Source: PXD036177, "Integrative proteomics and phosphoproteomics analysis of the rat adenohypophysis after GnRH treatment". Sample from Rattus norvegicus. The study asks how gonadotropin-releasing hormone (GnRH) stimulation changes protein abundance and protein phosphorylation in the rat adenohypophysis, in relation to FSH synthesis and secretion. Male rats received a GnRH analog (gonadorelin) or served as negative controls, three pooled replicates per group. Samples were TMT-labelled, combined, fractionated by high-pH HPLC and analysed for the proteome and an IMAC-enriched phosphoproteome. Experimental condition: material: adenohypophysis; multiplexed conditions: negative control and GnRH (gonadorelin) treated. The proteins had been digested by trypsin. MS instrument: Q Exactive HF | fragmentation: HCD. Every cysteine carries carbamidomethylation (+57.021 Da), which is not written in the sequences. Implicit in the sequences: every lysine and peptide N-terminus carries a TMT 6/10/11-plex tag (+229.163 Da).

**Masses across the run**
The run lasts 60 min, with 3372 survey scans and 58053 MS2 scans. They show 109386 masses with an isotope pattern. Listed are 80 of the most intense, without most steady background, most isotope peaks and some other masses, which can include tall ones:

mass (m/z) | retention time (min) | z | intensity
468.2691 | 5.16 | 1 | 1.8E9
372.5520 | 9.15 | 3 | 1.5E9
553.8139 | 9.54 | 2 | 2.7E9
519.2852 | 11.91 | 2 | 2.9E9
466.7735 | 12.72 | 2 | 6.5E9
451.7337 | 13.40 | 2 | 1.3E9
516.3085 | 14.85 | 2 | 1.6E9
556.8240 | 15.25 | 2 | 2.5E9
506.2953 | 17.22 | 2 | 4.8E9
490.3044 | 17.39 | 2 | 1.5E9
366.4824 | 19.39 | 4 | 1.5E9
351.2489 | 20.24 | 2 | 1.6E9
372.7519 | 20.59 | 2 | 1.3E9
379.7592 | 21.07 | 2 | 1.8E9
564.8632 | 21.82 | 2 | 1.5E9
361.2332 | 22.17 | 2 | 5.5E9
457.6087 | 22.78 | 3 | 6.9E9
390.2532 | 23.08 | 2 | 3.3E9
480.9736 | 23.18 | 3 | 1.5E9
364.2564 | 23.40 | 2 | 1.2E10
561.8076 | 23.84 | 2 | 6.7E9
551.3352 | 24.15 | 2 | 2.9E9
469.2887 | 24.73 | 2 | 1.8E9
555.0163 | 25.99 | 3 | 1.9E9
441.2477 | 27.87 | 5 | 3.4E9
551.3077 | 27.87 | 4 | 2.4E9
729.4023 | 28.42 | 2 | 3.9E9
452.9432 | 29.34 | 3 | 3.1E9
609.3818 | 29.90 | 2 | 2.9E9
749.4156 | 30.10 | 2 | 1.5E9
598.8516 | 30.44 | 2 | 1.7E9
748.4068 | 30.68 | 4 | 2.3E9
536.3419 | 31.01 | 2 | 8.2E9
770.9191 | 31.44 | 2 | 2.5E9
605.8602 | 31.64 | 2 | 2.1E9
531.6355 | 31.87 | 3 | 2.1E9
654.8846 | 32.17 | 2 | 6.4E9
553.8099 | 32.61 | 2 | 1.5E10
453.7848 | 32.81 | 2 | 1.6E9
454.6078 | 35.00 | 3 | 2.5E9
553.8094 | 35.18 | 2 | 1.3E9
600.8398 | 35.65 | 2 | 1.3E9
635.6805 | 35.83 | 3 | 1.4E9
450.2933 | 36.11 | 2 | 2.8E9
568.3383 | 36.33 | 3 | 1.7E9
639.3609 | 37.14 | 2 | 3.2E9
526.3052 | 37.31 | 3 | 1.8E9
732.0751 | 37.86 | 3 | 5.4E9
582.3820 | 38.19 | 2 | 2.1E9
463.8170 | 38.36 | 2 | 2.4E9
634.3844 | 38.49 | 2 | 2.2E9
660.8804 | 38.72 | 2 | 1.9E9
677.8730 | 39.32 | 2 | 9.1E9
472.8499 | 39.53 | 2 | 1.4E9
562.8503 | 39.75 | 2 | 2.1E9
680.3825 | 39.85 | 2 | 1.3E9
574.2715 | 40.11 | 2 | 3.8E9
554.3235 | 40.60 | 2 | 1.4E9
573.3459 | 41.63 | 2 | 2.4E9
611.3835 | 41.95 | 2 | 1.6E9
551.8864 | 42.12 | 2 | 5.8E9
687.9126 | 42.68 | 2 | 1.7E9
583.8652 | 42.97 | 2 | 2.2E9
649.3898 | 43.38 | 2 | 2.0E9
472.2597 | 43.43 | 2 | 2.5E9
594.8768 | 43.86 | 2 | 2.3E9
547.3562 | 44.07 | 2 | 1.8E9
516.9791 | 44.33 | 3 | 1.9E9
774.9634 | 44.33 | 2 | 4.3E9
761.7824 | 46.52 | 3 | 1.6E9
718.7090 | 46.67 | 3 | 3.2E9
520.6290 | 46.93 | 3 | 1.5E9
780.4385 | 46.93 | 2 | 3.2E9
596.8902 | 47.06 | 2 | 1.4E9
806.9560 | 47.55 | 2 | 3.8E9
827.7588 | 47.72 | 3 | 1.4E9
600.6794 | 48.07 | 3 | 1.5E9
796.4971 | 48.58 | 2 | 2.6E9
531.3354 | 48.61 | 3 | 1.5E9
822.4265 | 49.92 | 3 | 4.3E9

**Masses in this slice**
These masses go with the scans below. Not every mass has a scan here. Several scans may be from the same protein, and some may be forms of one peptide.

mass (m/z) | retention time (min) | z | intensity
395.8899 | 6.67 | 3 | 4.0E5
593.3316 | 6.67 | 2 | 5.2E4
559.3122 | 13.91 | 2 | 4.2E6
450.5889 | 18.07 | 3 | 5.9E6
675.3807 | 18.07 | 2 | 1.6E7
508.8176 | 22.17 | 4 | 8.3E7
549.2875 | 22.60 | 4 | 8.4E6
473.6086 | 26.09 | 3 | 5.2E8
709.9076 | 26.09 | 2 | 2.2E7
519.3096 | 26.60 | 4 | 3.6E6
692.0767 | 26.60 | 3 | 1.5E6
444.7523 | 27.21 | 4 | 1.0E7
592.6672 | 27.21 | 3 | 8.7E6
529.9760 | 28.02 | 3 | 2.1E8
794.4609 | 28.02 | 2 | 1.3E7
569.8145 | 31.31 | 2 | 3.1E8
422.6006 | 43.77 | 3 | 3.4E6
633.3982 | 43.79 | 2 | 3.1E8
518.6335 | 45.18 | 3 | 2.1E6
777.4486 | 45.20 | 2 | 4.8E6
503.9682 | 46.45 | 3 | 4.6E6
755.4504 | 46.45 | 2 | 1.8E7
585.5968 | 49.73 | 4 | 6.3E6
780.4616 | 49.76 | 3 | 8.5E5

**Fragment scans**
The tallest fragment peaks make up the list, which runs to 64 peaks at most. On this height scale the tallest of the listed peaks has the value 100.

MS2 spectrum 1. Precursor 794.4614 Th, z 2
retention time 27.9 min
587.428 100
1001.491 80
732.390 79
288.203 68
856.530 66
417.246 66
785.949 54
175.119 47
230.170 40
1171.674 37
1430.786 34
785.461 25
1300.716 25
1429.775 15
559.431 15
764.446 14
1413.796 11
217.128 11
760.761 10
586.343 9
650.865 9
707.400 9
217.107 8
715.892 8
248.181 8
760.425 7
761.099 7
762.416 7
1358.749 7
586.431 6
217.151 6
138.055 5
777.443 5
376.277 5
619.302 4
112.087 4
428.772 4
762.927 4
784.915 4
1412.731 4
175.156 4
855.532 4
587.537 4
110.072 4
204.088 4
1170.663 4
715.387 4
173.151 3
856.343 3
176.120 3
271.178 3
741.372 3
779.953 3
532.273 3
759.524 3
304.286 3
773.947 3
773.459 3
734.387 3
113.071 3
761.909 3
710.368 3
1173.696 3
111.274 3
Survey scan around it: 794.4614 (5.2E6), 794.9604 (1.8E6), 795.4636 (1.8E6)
Interpreted peaks: y1 (175.119); y2 (288.203); y3 (417.246); y4 (532.273); y5 (619.302); y6 (732.390); y9 (1001.491); b1 (587.428); b4 (856.530); b7 (1171.674); b7^2 (586.343); b8 (1300.716); b8^2 (650.865); b9 (1413.796); b9^2 (707.400); y2-NH3 (271.178); a1 (559.431); prec-H2O^2 (785.461); prec-NH3^2 (785.949); imm(R-NH3) (112.087); cleaved tag (230.170); y1+i (176.120)
Peptide call: KPGDLSDELR
Estimated confidence: 99%
Protein: Splicing factor 3b, subunit 2 (Predicted), isoform CRA_a (Sf3b2, A6HZ38)

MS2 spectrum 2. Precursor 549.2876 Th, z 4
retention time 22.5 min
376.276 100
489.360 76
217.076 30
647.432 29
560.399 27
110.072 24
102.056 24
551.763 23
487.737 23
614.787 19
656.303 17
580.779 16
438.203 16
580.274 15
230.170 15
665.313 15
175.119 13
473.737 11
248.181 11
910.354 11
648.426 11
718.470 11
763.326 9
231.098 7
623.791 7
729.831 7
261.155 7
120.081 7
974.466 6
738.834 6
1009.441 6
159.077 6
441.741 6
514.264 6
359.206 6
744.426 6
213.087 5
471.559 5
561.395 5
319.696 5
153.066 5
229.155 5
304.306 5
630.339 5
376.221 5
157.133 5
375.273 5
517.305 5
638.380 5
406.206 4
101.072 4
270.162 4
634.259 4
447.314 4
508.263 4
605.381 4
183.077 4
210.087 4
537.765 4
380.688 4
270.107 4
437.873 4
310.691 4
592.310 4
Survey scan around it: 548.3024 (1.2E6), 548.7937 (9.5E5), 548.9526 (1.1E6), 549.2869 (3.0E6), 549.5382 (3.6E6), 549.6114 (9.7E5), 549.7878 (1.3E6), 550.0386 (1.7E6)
Interpreted peaks: y1 (376.276); y2 (489.360); y3 (560.399); y4 (647.432); y5 (718.470); b2 (514.264); b4^2 (380.688); b5^2 (438.203); b6 (974.466); b6^2 (487.737); b7^2 (551.763); b8^2 (580.274); b9^2 (623.791); b11^2 (738.834); b9-H2O^2 (614.787); b10-H2O^2 (665.313); b11-H2O^2 (729.831); internal-AS (159.077); internal-TE-H2O (213.087); internal-TE (231.098); imm(Q) (101.072); imm(E) (102.056); imm(H) (110.072); cleaved tag (230.170); b8^2+i (580.779)
Peptide call: M[+15.9949]HVM[+15.9949]DVQGSTEASAIK
Estimated confidence: 99%
Protein: Protein disulfide-isomerase A4 (Pdia4, P38659)

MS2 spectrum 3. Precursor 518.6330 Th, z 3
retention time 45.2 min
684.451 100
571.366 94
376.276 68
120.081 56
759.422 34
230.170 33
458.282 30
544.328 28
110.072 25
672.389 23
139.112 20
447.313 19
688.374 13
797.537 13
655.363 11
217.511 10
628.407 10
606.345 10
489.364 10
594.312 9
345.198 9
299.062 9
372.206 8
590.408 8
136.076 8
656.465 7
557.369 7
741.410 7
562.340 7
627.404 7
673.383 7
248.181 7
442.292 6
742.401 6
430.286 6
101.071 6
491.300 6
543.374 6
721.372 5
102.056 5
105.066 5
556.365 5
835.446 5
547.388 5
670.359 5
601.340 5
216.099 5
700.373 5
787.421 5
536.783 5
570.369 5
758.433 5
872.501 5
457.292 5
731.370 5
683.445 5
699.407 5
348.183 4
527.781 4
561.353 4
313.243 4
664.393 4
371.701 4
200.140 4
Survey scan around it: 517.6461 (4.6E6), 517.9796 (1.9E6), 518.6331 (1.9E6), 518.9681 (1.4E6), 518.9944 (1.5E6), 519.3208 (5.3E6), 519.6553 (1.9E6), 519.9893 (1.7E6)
Interpreted peaks: y1 (376.276); y2 (489.364); y3 (590.408); b3 (601.340); b4 (688.374); b5 (835.446); b4-H2O (670.359); imm(E) (102.056); imm(F) (120.081); cleaved tag (230.170)
Peptide call: LEESFETLK
Estimated confidence: 99%
Protein: Transmembrane and coiled-coil domain family 1 (Tmcc1, D3ZH14)

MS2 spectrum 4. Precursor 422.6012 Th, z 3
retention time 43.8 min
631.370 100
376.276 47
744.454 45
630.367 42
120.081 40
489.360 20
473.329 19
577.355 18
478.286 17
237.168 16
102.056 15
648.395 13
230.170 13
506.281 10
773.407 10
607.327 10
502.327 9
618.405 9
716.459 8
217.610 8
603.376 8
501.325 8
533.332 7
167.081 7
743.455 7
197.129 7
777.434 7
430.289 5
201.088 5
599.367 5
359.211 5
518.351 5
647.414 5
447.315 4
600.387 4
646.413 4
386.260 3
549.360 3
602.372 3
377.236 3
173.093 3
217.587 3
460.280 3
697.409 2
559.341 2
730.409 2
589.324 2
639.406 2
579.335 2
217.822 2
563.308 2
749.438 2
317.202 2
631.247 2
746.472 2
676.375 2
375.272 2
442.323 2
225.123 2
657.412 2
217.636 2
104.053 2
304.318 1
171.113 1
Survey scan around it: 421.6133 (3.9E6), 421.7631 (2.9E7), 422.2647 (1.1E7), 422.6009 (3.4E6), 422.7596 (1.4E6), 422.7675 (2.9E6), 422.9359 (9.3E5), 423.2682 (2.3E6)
Interpreted peaks: y1 (376.276); y2 (489.360); y3 (618.405); b1 (377.236); b2 (478.286); b3 (577.355); b4 (648.395); b5 (777.434); y3-H2O (600.387); b2-H2O (460.280); b3-H2O (559.341); a3 (549.360); a5 (749.438); imm(E) (102.056); imm(F) (120.081); cleaved tag (230.170)
Peptide call: FTVAELK
Estimated confidence: 99%
Protein: Splicing factor 3b, subunit 2 (Predicted), isoform CRA_a (Sf3b2, A6HZ38)

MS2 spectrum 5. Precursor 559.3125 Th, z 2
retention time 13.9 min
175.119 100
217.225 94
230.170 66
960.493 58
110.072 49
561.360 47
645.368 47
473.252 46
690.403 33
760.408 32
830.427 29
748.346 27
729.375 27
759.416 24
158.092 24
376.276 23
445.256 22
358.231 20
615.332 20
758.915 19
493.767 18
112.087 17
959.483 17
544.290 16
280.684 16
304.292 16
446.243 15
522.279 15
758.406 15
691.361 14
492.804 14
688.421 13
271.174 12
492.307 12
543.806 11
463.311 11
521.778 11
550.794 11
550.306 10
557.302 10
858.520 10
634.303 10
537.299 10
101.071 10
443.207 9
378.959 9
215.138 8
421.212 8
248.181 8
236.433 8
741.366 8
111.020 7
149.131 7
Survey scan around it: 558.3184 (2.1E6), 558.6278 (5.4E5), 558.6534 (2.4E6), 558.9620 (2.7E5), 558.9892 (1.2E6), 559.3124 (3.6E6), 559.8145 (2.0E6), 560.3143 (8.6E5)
Interpreted peaks: y1 (175.119); y6 (645.368); y7 (760.408); b1 (358.231); b2 (473.252); b3 (544.290); b4 (615.332); b5 (729.375); b6 (830.427); y1-NH3 (158.092); y2-NH3 (271.174); y5-NH3 (557.302); a2 (445.256); prec-H2O^2 (550.306); prec-NH3^2 (550.794); imm(Q) (101.071); imm(R-NH3) (112.087); cleaved tag (230.170)
Peptide call: QDAANTLR
Estimated confidence: 99%
Protein: Protein disulfide-isomerase A4 (Pdia4, P38659)

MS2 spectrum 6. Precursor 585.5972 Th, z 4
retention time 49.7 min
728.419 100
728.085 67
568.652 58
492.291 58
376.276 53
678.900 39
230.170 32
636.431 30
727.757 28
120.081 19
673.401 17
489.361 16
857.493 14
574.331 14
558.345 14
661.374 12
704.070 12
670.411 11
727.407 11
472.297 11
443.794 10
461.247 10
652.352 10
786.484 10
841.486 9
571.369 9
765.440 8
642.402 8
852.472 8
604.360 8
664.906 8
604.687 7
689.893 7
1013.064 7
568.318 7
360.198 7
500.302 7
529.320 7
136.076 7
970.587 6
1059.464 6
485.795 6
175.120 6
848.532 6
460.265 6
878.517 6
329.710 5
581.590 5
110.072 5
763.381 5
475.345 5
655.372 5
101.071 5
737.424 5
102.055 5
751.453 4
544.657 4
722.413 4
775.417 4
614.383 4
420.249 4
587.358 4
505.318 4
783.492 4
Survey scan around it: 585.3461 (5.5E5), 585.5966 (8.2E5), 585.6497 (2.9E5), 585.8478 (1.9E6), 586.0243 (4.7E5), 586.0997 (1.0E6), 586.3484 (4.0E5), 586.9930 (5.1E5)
Interpreted peaks: y1 (376.276); y2 (489.361); y3 (636.431); y6^2 (492.291); y10^2 (727.407); y11^3 (604.360); b3 (529.320); b4^2 (443.794); b7^2 (614.383); b8^2 (678.900); b11^2 (852.472); imm(E) (102.055); imm(F) (120.081); cleaved tag (230.170)
Peptide call: GIEKPPFELPDFIK and a sodium ion in place of a proton (+21.982 Da), position not fixed by the fragments
Estimated confidence: 90%
Protein: Splicing factor 3b, subunit 2 (Predicted), isoform CRA_a (Sf3b2, A6HZ38)

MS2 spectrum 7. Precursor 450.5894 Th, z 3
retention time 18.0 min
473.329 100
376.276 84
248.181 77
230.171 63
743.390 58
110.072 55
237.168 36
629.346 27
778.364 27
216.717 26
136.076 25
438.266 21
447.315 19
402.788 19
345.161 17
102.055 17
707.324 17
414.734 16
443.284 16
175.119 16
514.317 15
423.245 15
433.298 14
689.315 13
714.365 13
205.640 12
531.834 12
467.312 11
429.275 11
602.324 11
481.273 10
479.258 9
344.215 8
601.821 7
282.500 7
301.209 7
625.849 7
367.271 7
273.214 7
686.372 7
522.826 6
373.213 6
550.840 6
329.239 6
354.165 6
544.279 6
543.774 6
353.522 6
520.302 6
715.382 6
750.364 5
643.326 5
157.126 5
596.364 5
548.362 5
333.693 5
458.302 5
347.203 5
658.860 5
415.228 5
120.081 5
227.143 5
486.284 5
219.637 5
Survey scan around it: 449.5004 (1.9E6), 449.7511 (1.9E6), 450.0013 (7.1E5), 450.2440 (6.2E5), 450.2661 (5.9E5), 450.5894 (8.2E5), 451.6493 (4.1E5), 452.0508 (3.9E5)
Interpreted peaks: y1 (376.276); y2 (473.329); y2^2 (237.168); b4 (707.324); b5 (778.364); b4-CH4SO (643.326); b4-H2O (689.315); b5-CH4SO (714.365); a5 (750.364); imm(E) (102.055); cleaved tag (230.171)
Peptide call: M[+15.9949]ENSAVPK
Estimated confidence: 98%
Protein: Splicing factor 3b, subunit 2 (Predicted), isoform CRA_a (Sf3b2, A6HZ38)

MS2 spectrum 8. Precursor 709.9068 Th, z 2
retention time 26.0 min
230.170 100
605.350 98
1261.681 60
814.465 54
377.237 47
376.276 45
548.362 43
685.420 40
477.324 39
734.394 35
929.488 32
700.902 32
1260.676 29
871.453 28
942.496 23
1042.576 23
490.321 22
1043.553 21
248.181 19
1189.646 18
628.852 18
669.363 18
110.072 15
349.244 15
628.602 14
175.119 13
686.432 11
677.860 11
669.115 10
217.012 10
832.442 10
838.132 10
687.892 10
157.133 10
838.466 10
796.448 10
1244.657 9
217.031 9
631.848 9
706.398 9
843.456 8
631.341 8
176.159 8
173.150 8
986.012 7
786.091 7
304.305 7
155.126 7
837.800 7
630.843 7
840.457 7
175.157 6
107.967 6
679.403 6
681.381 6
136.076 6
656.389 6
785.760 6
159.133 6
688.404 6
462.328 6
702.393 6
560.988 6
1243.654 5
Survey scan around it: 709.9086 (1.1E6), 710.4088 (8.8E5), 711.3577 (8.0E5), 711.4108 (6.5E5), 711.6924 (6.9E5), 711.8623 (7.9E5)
Interpreted peaks: y1 (376.276); y2 (477.324); y3 (548.362); y4 (685.420); y5 (814.465); y6 (929.488); y7 (1042.576); b1 (377.237); b2 (490.321); b3 (605.350); b4 (734.394); b5 (871.453); b6 (942.496); y5-H2O (796.448); a1 (349.244); a2 (462.328); a4 (706.398); a5 (843.456); prec-H2O^2 (700.902); imm(H) (110.072); cleaved tag (230.170)
Peptide call: FIDEHATK
Estimated confidence: 99%
Protein: Protein disulfide-isomerase A4 (Pdia4, P38659)

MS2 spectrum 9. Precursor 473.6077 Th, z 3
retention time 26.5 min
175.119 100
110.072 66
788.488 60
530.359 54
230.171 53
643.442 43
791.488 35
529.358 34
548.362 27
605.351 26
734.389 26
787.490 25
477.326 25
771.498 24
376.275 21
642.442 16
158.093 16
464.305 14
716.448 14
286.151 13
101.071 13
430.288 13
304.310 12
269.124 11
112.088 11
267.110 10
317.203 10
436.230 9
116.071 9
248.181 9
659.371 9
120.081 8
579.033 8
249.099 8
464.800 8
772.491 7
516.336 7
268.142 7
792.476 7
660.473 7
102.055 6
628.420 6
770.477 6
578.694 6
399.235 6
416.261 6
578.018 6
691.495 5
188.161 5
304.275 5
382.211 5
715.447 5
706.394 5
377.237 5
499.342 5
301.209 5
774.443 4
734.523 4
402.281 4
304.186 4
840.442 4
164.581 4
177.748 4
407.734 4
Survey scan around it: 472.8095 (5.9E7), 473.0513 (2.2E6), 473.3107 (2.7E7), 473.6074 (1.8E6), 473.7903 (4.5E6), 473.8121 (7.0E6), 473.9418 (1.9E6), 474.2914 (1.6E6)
Same neutral mass as scan 8, in a different charge state and at about the same time. Shared peaks include scan 8's b1, b3, b4, y1, y2 and y3.
Interpreted peaks: y1 (376.275); y2 (477.326); y3 (548.362); y5^2 (407.734); b1 (377.237); b3 (605.351); b4 (734.389); b5^2 (436.230); y3-H2O (530.359); a4 (706.394); imm(E) (102.055); imm(H) (110.072); imm(F) (120.081); cleaved tag (230.171)
Peptide call: FIDEHATK
Estimated confidence: 99%
Protein: Protein disulfide-isomerase A4 (Pdia4, P38659)

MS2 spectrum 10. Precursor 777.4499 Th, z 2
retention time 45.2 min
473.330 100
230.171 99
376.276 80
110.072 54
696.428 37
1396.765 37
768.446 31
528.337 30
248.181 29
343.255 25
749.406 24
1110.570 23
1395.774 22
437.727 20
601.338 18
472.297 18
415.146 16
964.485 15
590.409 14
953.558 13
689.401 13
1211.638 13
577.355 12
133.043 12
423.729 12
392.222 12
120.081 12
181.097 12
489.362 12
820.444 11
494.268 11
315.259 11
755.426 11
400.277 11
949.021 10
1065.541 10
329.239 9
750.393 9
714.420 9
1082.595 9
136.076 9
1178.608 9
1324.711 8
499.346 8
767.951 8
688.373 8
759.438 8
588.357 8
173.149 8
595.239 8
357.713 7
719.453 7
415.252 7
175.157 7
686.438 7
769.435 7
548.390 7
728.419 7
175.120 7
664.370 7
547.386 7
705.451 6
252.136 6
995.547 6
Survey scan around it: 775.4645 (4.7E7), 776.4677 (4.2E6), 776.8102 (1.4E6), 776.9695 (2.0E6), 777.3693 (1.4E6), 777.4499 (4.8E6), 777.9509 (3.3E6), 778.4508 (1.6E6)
Same neutral mass as scan 3, at another charge and at about the same time. Shared peaks include that scan's b3, b4, y1, y2 and y3.
Interpreted peaks: y1 (376.276); y2 (489.362); y3 (590.409); y4 (719.453); y6 (953.558); y7 (1082.595); y8 (1211.638); b1 (343.255); b2 (472.297); b3 (601.338); b4 (688.373); b6 (964.485); b7 (1065.541); b8 (1178.608); a1 (315.259); prec-H2O^2 (768.446); imm(F) (120.081); cleaved tag (230.171)
Peptide call: LEESFETLK
Estimated confidence: 99%
Protein: Transmembrane and coiled-coil domain family 1 (Tmcc1, D3ZH14)

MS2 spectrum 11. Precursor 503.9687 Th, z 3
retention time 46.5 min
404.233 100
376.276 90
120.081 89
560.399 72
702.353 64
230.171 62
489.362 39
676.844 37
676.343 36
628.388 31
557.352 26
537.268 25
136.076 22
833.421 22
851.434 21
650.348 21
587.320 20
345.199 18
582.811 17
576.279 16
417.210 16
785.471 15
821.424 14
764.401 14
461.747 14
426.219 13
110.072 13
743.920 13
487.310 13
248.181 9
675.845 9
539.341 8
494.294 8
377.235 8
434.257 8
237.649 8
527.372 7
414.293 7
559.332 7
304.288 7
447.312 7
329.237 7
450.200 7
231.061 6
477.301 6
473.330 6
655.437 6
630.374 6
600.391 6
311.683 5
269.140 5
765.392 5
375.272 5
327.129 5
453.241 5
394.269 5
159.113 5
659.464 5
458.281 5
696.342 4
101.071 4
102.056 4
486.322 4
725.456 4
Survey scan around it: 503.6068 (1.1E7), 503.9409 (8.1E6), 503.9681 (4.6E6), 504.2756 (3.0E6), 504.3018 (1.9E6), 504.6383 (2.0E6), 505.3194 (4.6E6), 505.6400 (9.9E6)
Interpreted peaks: y1 (376.276); y2 (489.362); y3 (560.399); y4 (659.464); y7^2 (487.310); b1 (377.235); b2 (537.268); b3 (650.348); b4 (764.401); b5 (851.434); b5-H2O (833.421); imm(F) (120.081); cleaved tag (230.171)
Peptide call: FCINSVALK
Estimated confidence: 99%
Protein: Methionine-R-sulfoxide reductase B2, mitochondrial (Msrb2, Q4FZX5)

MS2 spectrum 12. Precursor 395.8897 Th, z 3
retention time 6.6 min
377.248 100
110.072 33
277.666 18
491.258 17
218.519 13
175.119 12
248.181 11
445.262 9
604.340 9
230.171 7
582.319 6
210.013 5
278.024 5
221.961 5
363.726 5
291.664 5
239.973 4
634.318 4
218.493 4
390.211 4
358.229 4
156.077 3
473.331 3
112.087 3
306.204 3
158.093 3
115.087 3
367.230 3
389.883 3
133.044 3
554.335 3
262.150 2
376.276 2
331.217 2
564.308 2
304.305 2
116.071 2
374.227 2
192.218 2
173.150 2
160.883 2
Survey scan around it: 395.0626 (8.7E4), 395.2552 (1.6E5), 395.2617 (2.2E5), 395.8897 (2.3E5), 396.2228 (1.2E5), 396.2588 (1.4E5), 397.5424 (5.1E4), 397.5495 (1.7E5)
Interpreted peaks: y1 (175.119); y2 (262.150); y3 (390.211); y4 (491.258); y5 (604.340); b1 (358.229); b2 (445.262); b3 (582.319); b3^2 (291.664); y1-NH3 (158.093); b3-H2O (564.308); prec-H2O^3 (389.883); imm(H) (110.072); imm(R-NH3) (112.087); cleaved tag (230.171)
Peptide call: QSHLTQSR
Estimated confidence: 99%
Protein: Protein TANC1 (Tanc1, Q6F6B3)

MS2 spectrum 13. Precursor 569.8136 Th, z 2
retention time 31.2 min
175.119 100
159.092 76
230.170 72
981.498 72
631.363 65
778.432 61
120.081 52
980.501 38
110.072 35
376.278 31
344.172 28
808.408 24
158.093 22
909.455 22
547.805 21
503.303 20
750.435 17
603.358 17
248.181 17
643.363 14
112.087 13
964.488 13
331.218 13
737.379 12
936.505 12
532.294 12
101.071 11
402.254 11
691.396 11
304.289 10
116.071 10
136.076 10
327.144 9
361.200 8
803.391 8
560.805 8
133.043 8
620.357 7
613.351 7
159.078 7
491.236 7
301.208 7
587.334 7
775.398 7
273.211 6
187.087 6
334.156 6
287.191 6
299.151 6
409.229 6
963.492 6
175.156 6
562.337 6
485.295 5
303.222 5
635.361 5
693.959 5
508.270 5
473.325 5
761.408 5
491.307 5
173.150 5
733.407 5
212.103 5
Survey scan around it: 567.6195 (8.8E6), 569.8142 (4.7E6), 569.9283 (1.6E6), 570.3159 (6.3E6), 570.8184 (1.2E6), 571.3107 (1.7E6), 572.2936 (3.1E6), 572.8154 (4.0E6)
Interpreted peaks: y1 (175.119); y2 (361.200); y3 (508.270); y5 (737.379); y6 (808.408); b1 (331.218); b2 (402.254); b3 (503.303); b4 (631.363); b5 (778.432); y1-NH3 (158.093); y2-NH3 (344.172); y3-NH3 (491.236); b3-H2O (485.295); b4-H2O (613.351); b5-NH3 (761.408); a1 (303.222); a5 (750.435); prec-H2O^2 (560.805); internal-FW (334.156); imm(Q) (101.071); imm(R-NH3) (112.087); imm(F) (120.081); imm(W) (159.092); cleaved tag (230.170)
Peptide call: TATQFWR
Estimated confidence: 99%
Protein: Protein disulfide-isomerase A4 (Pdia4, P38659)

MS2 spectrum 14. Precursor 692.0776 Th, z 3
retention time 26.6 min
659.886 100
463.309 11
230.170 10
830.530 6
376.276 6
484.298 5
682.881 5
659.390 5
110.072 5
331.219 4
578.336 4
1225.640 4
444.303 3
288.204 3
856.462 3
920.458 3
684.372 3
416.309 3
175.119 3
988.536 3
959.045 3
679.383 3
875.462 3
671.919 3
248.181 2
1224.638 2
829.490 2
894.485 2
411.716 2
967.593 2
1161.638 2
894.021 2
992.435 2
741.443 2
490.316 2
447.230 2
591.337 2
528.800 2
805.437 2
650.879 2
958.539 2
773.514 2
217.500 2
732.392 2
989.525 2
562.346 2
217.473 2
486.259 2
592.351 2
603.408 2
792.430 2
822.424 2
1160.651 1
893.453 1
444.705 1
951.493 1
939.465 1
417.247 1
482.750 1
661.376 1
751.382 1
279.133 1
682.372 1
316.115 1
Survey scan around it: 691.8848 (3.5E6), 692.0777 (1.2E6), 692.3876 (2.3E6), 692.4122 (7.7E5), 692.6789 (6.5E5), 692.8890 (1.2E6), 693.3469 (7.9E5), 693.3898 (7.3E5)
Against scan 1, this peptide measures about 486.30 Da heavier. Recurring here: scan 1's y1, y2, y3 and y6. Moved by the same mass, divided by the ion's charge: scan 1's b7^2 to 829.490 (b9^2 here), b8^2 to 894.021 (b10^2 here).
Interpreted peaks: y1 (175.119); y2 (288.204); y3 (417.247); y6 (732.392); b6^2 (671.919); b9^2 (829.490); b10^2 (894.021); a1 (331.219); cleaved tag (230.170)
Peptide call: EKKPGDLSDELR
Estimated confidence: 90%
Protein: Splicing factor 3b, subunit 2 (Predicted), isoform CRA_a (Sf3b2, A6HZ38)
Apparently also in the isolation window: GTSFEAAAASGGSASSEK, charge 3, m/z 691.69; its peaks: y1 (376.276); y3 (592.351); y4 (679.383); b5 (751.382); b6 (822.424); b7 (893.453); y8 (951.493)

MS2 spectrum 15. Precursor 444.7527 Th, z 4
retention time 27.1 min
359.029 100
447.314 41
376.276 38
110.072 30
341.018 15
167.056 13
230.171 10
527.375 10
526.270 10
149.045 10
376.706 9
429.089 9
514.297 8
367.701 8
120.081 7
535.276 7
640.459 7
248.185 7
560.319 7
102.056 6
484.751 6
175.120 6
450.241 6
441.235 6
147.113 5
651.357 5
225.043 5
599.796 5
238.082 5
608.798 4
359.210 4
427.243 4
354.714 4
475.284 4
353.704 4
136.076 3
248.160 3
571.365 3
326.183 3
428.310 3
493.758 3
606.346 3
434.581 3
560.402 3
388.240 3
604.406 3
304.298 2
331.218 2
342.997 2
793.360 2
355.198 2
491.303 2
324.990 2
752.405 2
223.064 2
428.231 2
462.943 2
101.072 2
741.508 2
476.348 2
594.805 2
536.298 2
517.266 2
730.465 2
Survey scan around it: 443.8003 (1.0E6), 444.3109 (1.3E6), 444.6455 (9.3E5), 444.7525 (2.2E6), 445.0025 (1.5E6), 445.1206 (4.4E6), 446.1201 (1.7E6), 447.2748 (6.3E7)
Interpreted peaks: y1 (376.276); y2 (447.314); y3 (560.402); b2 (514.297); b3 (651.357); b3^2 (326.183); b4 (752.405); b4^2 (376.706); b5^2 (450.241); b6^2 (493.758); b8^2 (608.798); b4-H2O^2 (367.701); b5-H2O^2 (441.235); b6-H2O^2 (484.751); b7-H2O^2 (535.276); b8-H2O^2 (599.796); imm(E) (102.056); imm(H) (110.072); imm(F) (120.081); cleaved tag (230.171)
Peptide call: FHHTFSTEIAK
Estimated confidence: 99%
Protein: Protein disulfide-isomerase A4 (Pdia4, P38659)

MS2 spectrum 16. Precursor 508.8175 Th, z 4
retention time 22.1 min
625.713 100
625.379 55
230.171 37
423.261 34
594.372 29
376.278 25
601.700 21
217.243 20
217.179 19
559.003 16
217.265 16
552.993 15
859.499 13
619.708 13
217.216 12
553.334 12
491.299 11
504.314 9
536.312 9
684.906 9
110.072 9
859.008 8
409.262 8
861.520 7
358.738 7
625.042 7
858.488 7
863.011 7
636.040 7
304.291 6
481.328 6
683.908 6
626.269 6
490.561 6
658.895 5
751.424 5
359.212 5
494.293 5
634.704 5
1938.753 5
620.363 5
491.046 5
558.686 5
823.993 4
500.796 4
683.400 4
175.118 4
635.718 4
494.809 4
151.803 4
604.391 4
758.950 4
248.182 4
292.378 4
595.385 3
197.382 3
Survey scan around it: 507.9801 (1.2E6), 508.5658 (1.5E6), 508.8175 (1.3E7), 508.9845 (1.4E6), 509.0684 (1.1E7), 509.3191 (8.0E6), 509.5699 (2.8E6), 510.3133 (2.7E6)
Interpreted peaks: y1 (376.278); y2 (491.299); y3 (604.391); y4^2 (481.328); y6^2 (594.372); y7^2 (658.895); y8^3 (558.686); b1 (359.212); b2^2 (358.738); b3^2 (423.261); b5^2 (536.312); b8^3 (552.993); prec-H2O^4 (504.314); cleaved tag (230.171)
Peptide call: EKEPEKLDK
Estimated confidence: 99%
Protein: Splicing factor 3b, subunit 2 (Predicted), isoform CRA_a (Sf3b2, A6HZ38)

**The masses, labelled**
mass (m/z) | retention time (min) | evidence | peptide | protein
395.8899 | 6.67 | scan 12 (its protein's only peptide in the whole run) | QSHLTQSR | Tanc1 (rests on one peptide)
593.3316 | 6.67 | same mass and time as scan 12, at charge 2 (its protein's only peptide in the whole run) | QSHLTQSR | Tanc1 (rests on one peptide)
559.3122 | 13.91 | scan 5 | QDAANTLR | Pdia4
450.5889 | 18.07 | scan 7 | M[+15.9949]ENSAVPK | Sf3b2
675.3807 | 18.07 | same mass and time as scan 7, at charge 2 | M[+15.9949]ENSAVPK | Sf3b2
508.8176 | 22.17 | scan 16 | EKEPEKLDK | Sf3b2
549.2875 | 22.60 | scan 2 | M[+15.9949]HVM[+15.9949]DVQGSTEASAIK | Pdia4
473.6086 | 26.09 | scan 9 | FIDEHATK | Pdia4
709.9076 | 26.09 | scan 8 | FIDEHATK | Pdia4
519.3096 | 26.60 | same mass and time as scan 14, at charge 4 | EKKPGDLSDELR | Sf3b2
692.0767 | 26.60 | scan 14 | EKKPGDLSDELR | Sf3b2
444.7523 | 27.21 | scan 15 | FHHTFSTEIAK | Pdia4
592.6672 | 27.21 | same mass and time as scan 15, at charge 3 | FHHTFSTEIAK | Pdia4
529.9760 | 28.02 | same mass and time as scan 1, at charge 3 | KPGDLSDELR | Sf3b2
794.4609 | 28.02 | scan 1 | KPGDLSDELR | Sf3b2
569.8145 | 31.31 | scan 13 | TATQFWR | Pdia4
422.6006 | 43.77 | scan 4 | FTVAELK | Sf3b2
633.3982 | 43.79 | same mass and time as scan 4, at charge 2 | FTVAELK | Sf3b2
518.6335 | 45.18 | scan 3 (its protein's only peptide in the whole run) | LEESFETLK | Tmcc1 (rests on one peptide)
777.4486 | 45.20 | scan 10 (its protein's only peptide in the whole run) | LEESFETLK | Tmcc1 (rests on one peptide)
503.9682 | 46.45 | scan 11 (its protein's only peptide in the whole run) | FCINSVALK | Msrb2 (rests on one peptide)
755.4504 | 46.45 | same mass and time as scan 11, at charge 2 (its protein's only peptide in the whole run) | FCINSVALK | Msrb2 (rests on one peptide)
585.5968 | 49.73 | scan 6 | GIEKPPFELPDFIK and a sodium ion in place of a proton (+21.982 Da), position not fixed by the fragments | Sf3b2
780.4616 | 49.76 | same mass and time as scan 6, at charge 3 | GIEKPPFELPDFIK and a sodium ion in place of a proton (+21.982 Da), position not fixed by the fragments | Sf3b2

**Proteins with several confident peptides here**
- Scans 1, 4, 6, 7, 14 and 16: 6 peptides of Splicing factor 3b, subunit 2 (Predicted), isoform CRA_a (Sf3b2, A6HZ38). These scans cover residues 387-403, 443-449, 499-512 and 586-597 of its 878 residues.
- Scans 2, 5, 8, 9, 13 and 15: 5 peptides of Protein disulfide-isomerase A4 (Pdia4, P38659). These scans cover residues 322-329, 334-344, 369-384, 427-433 and 628-635 of its 643 residues.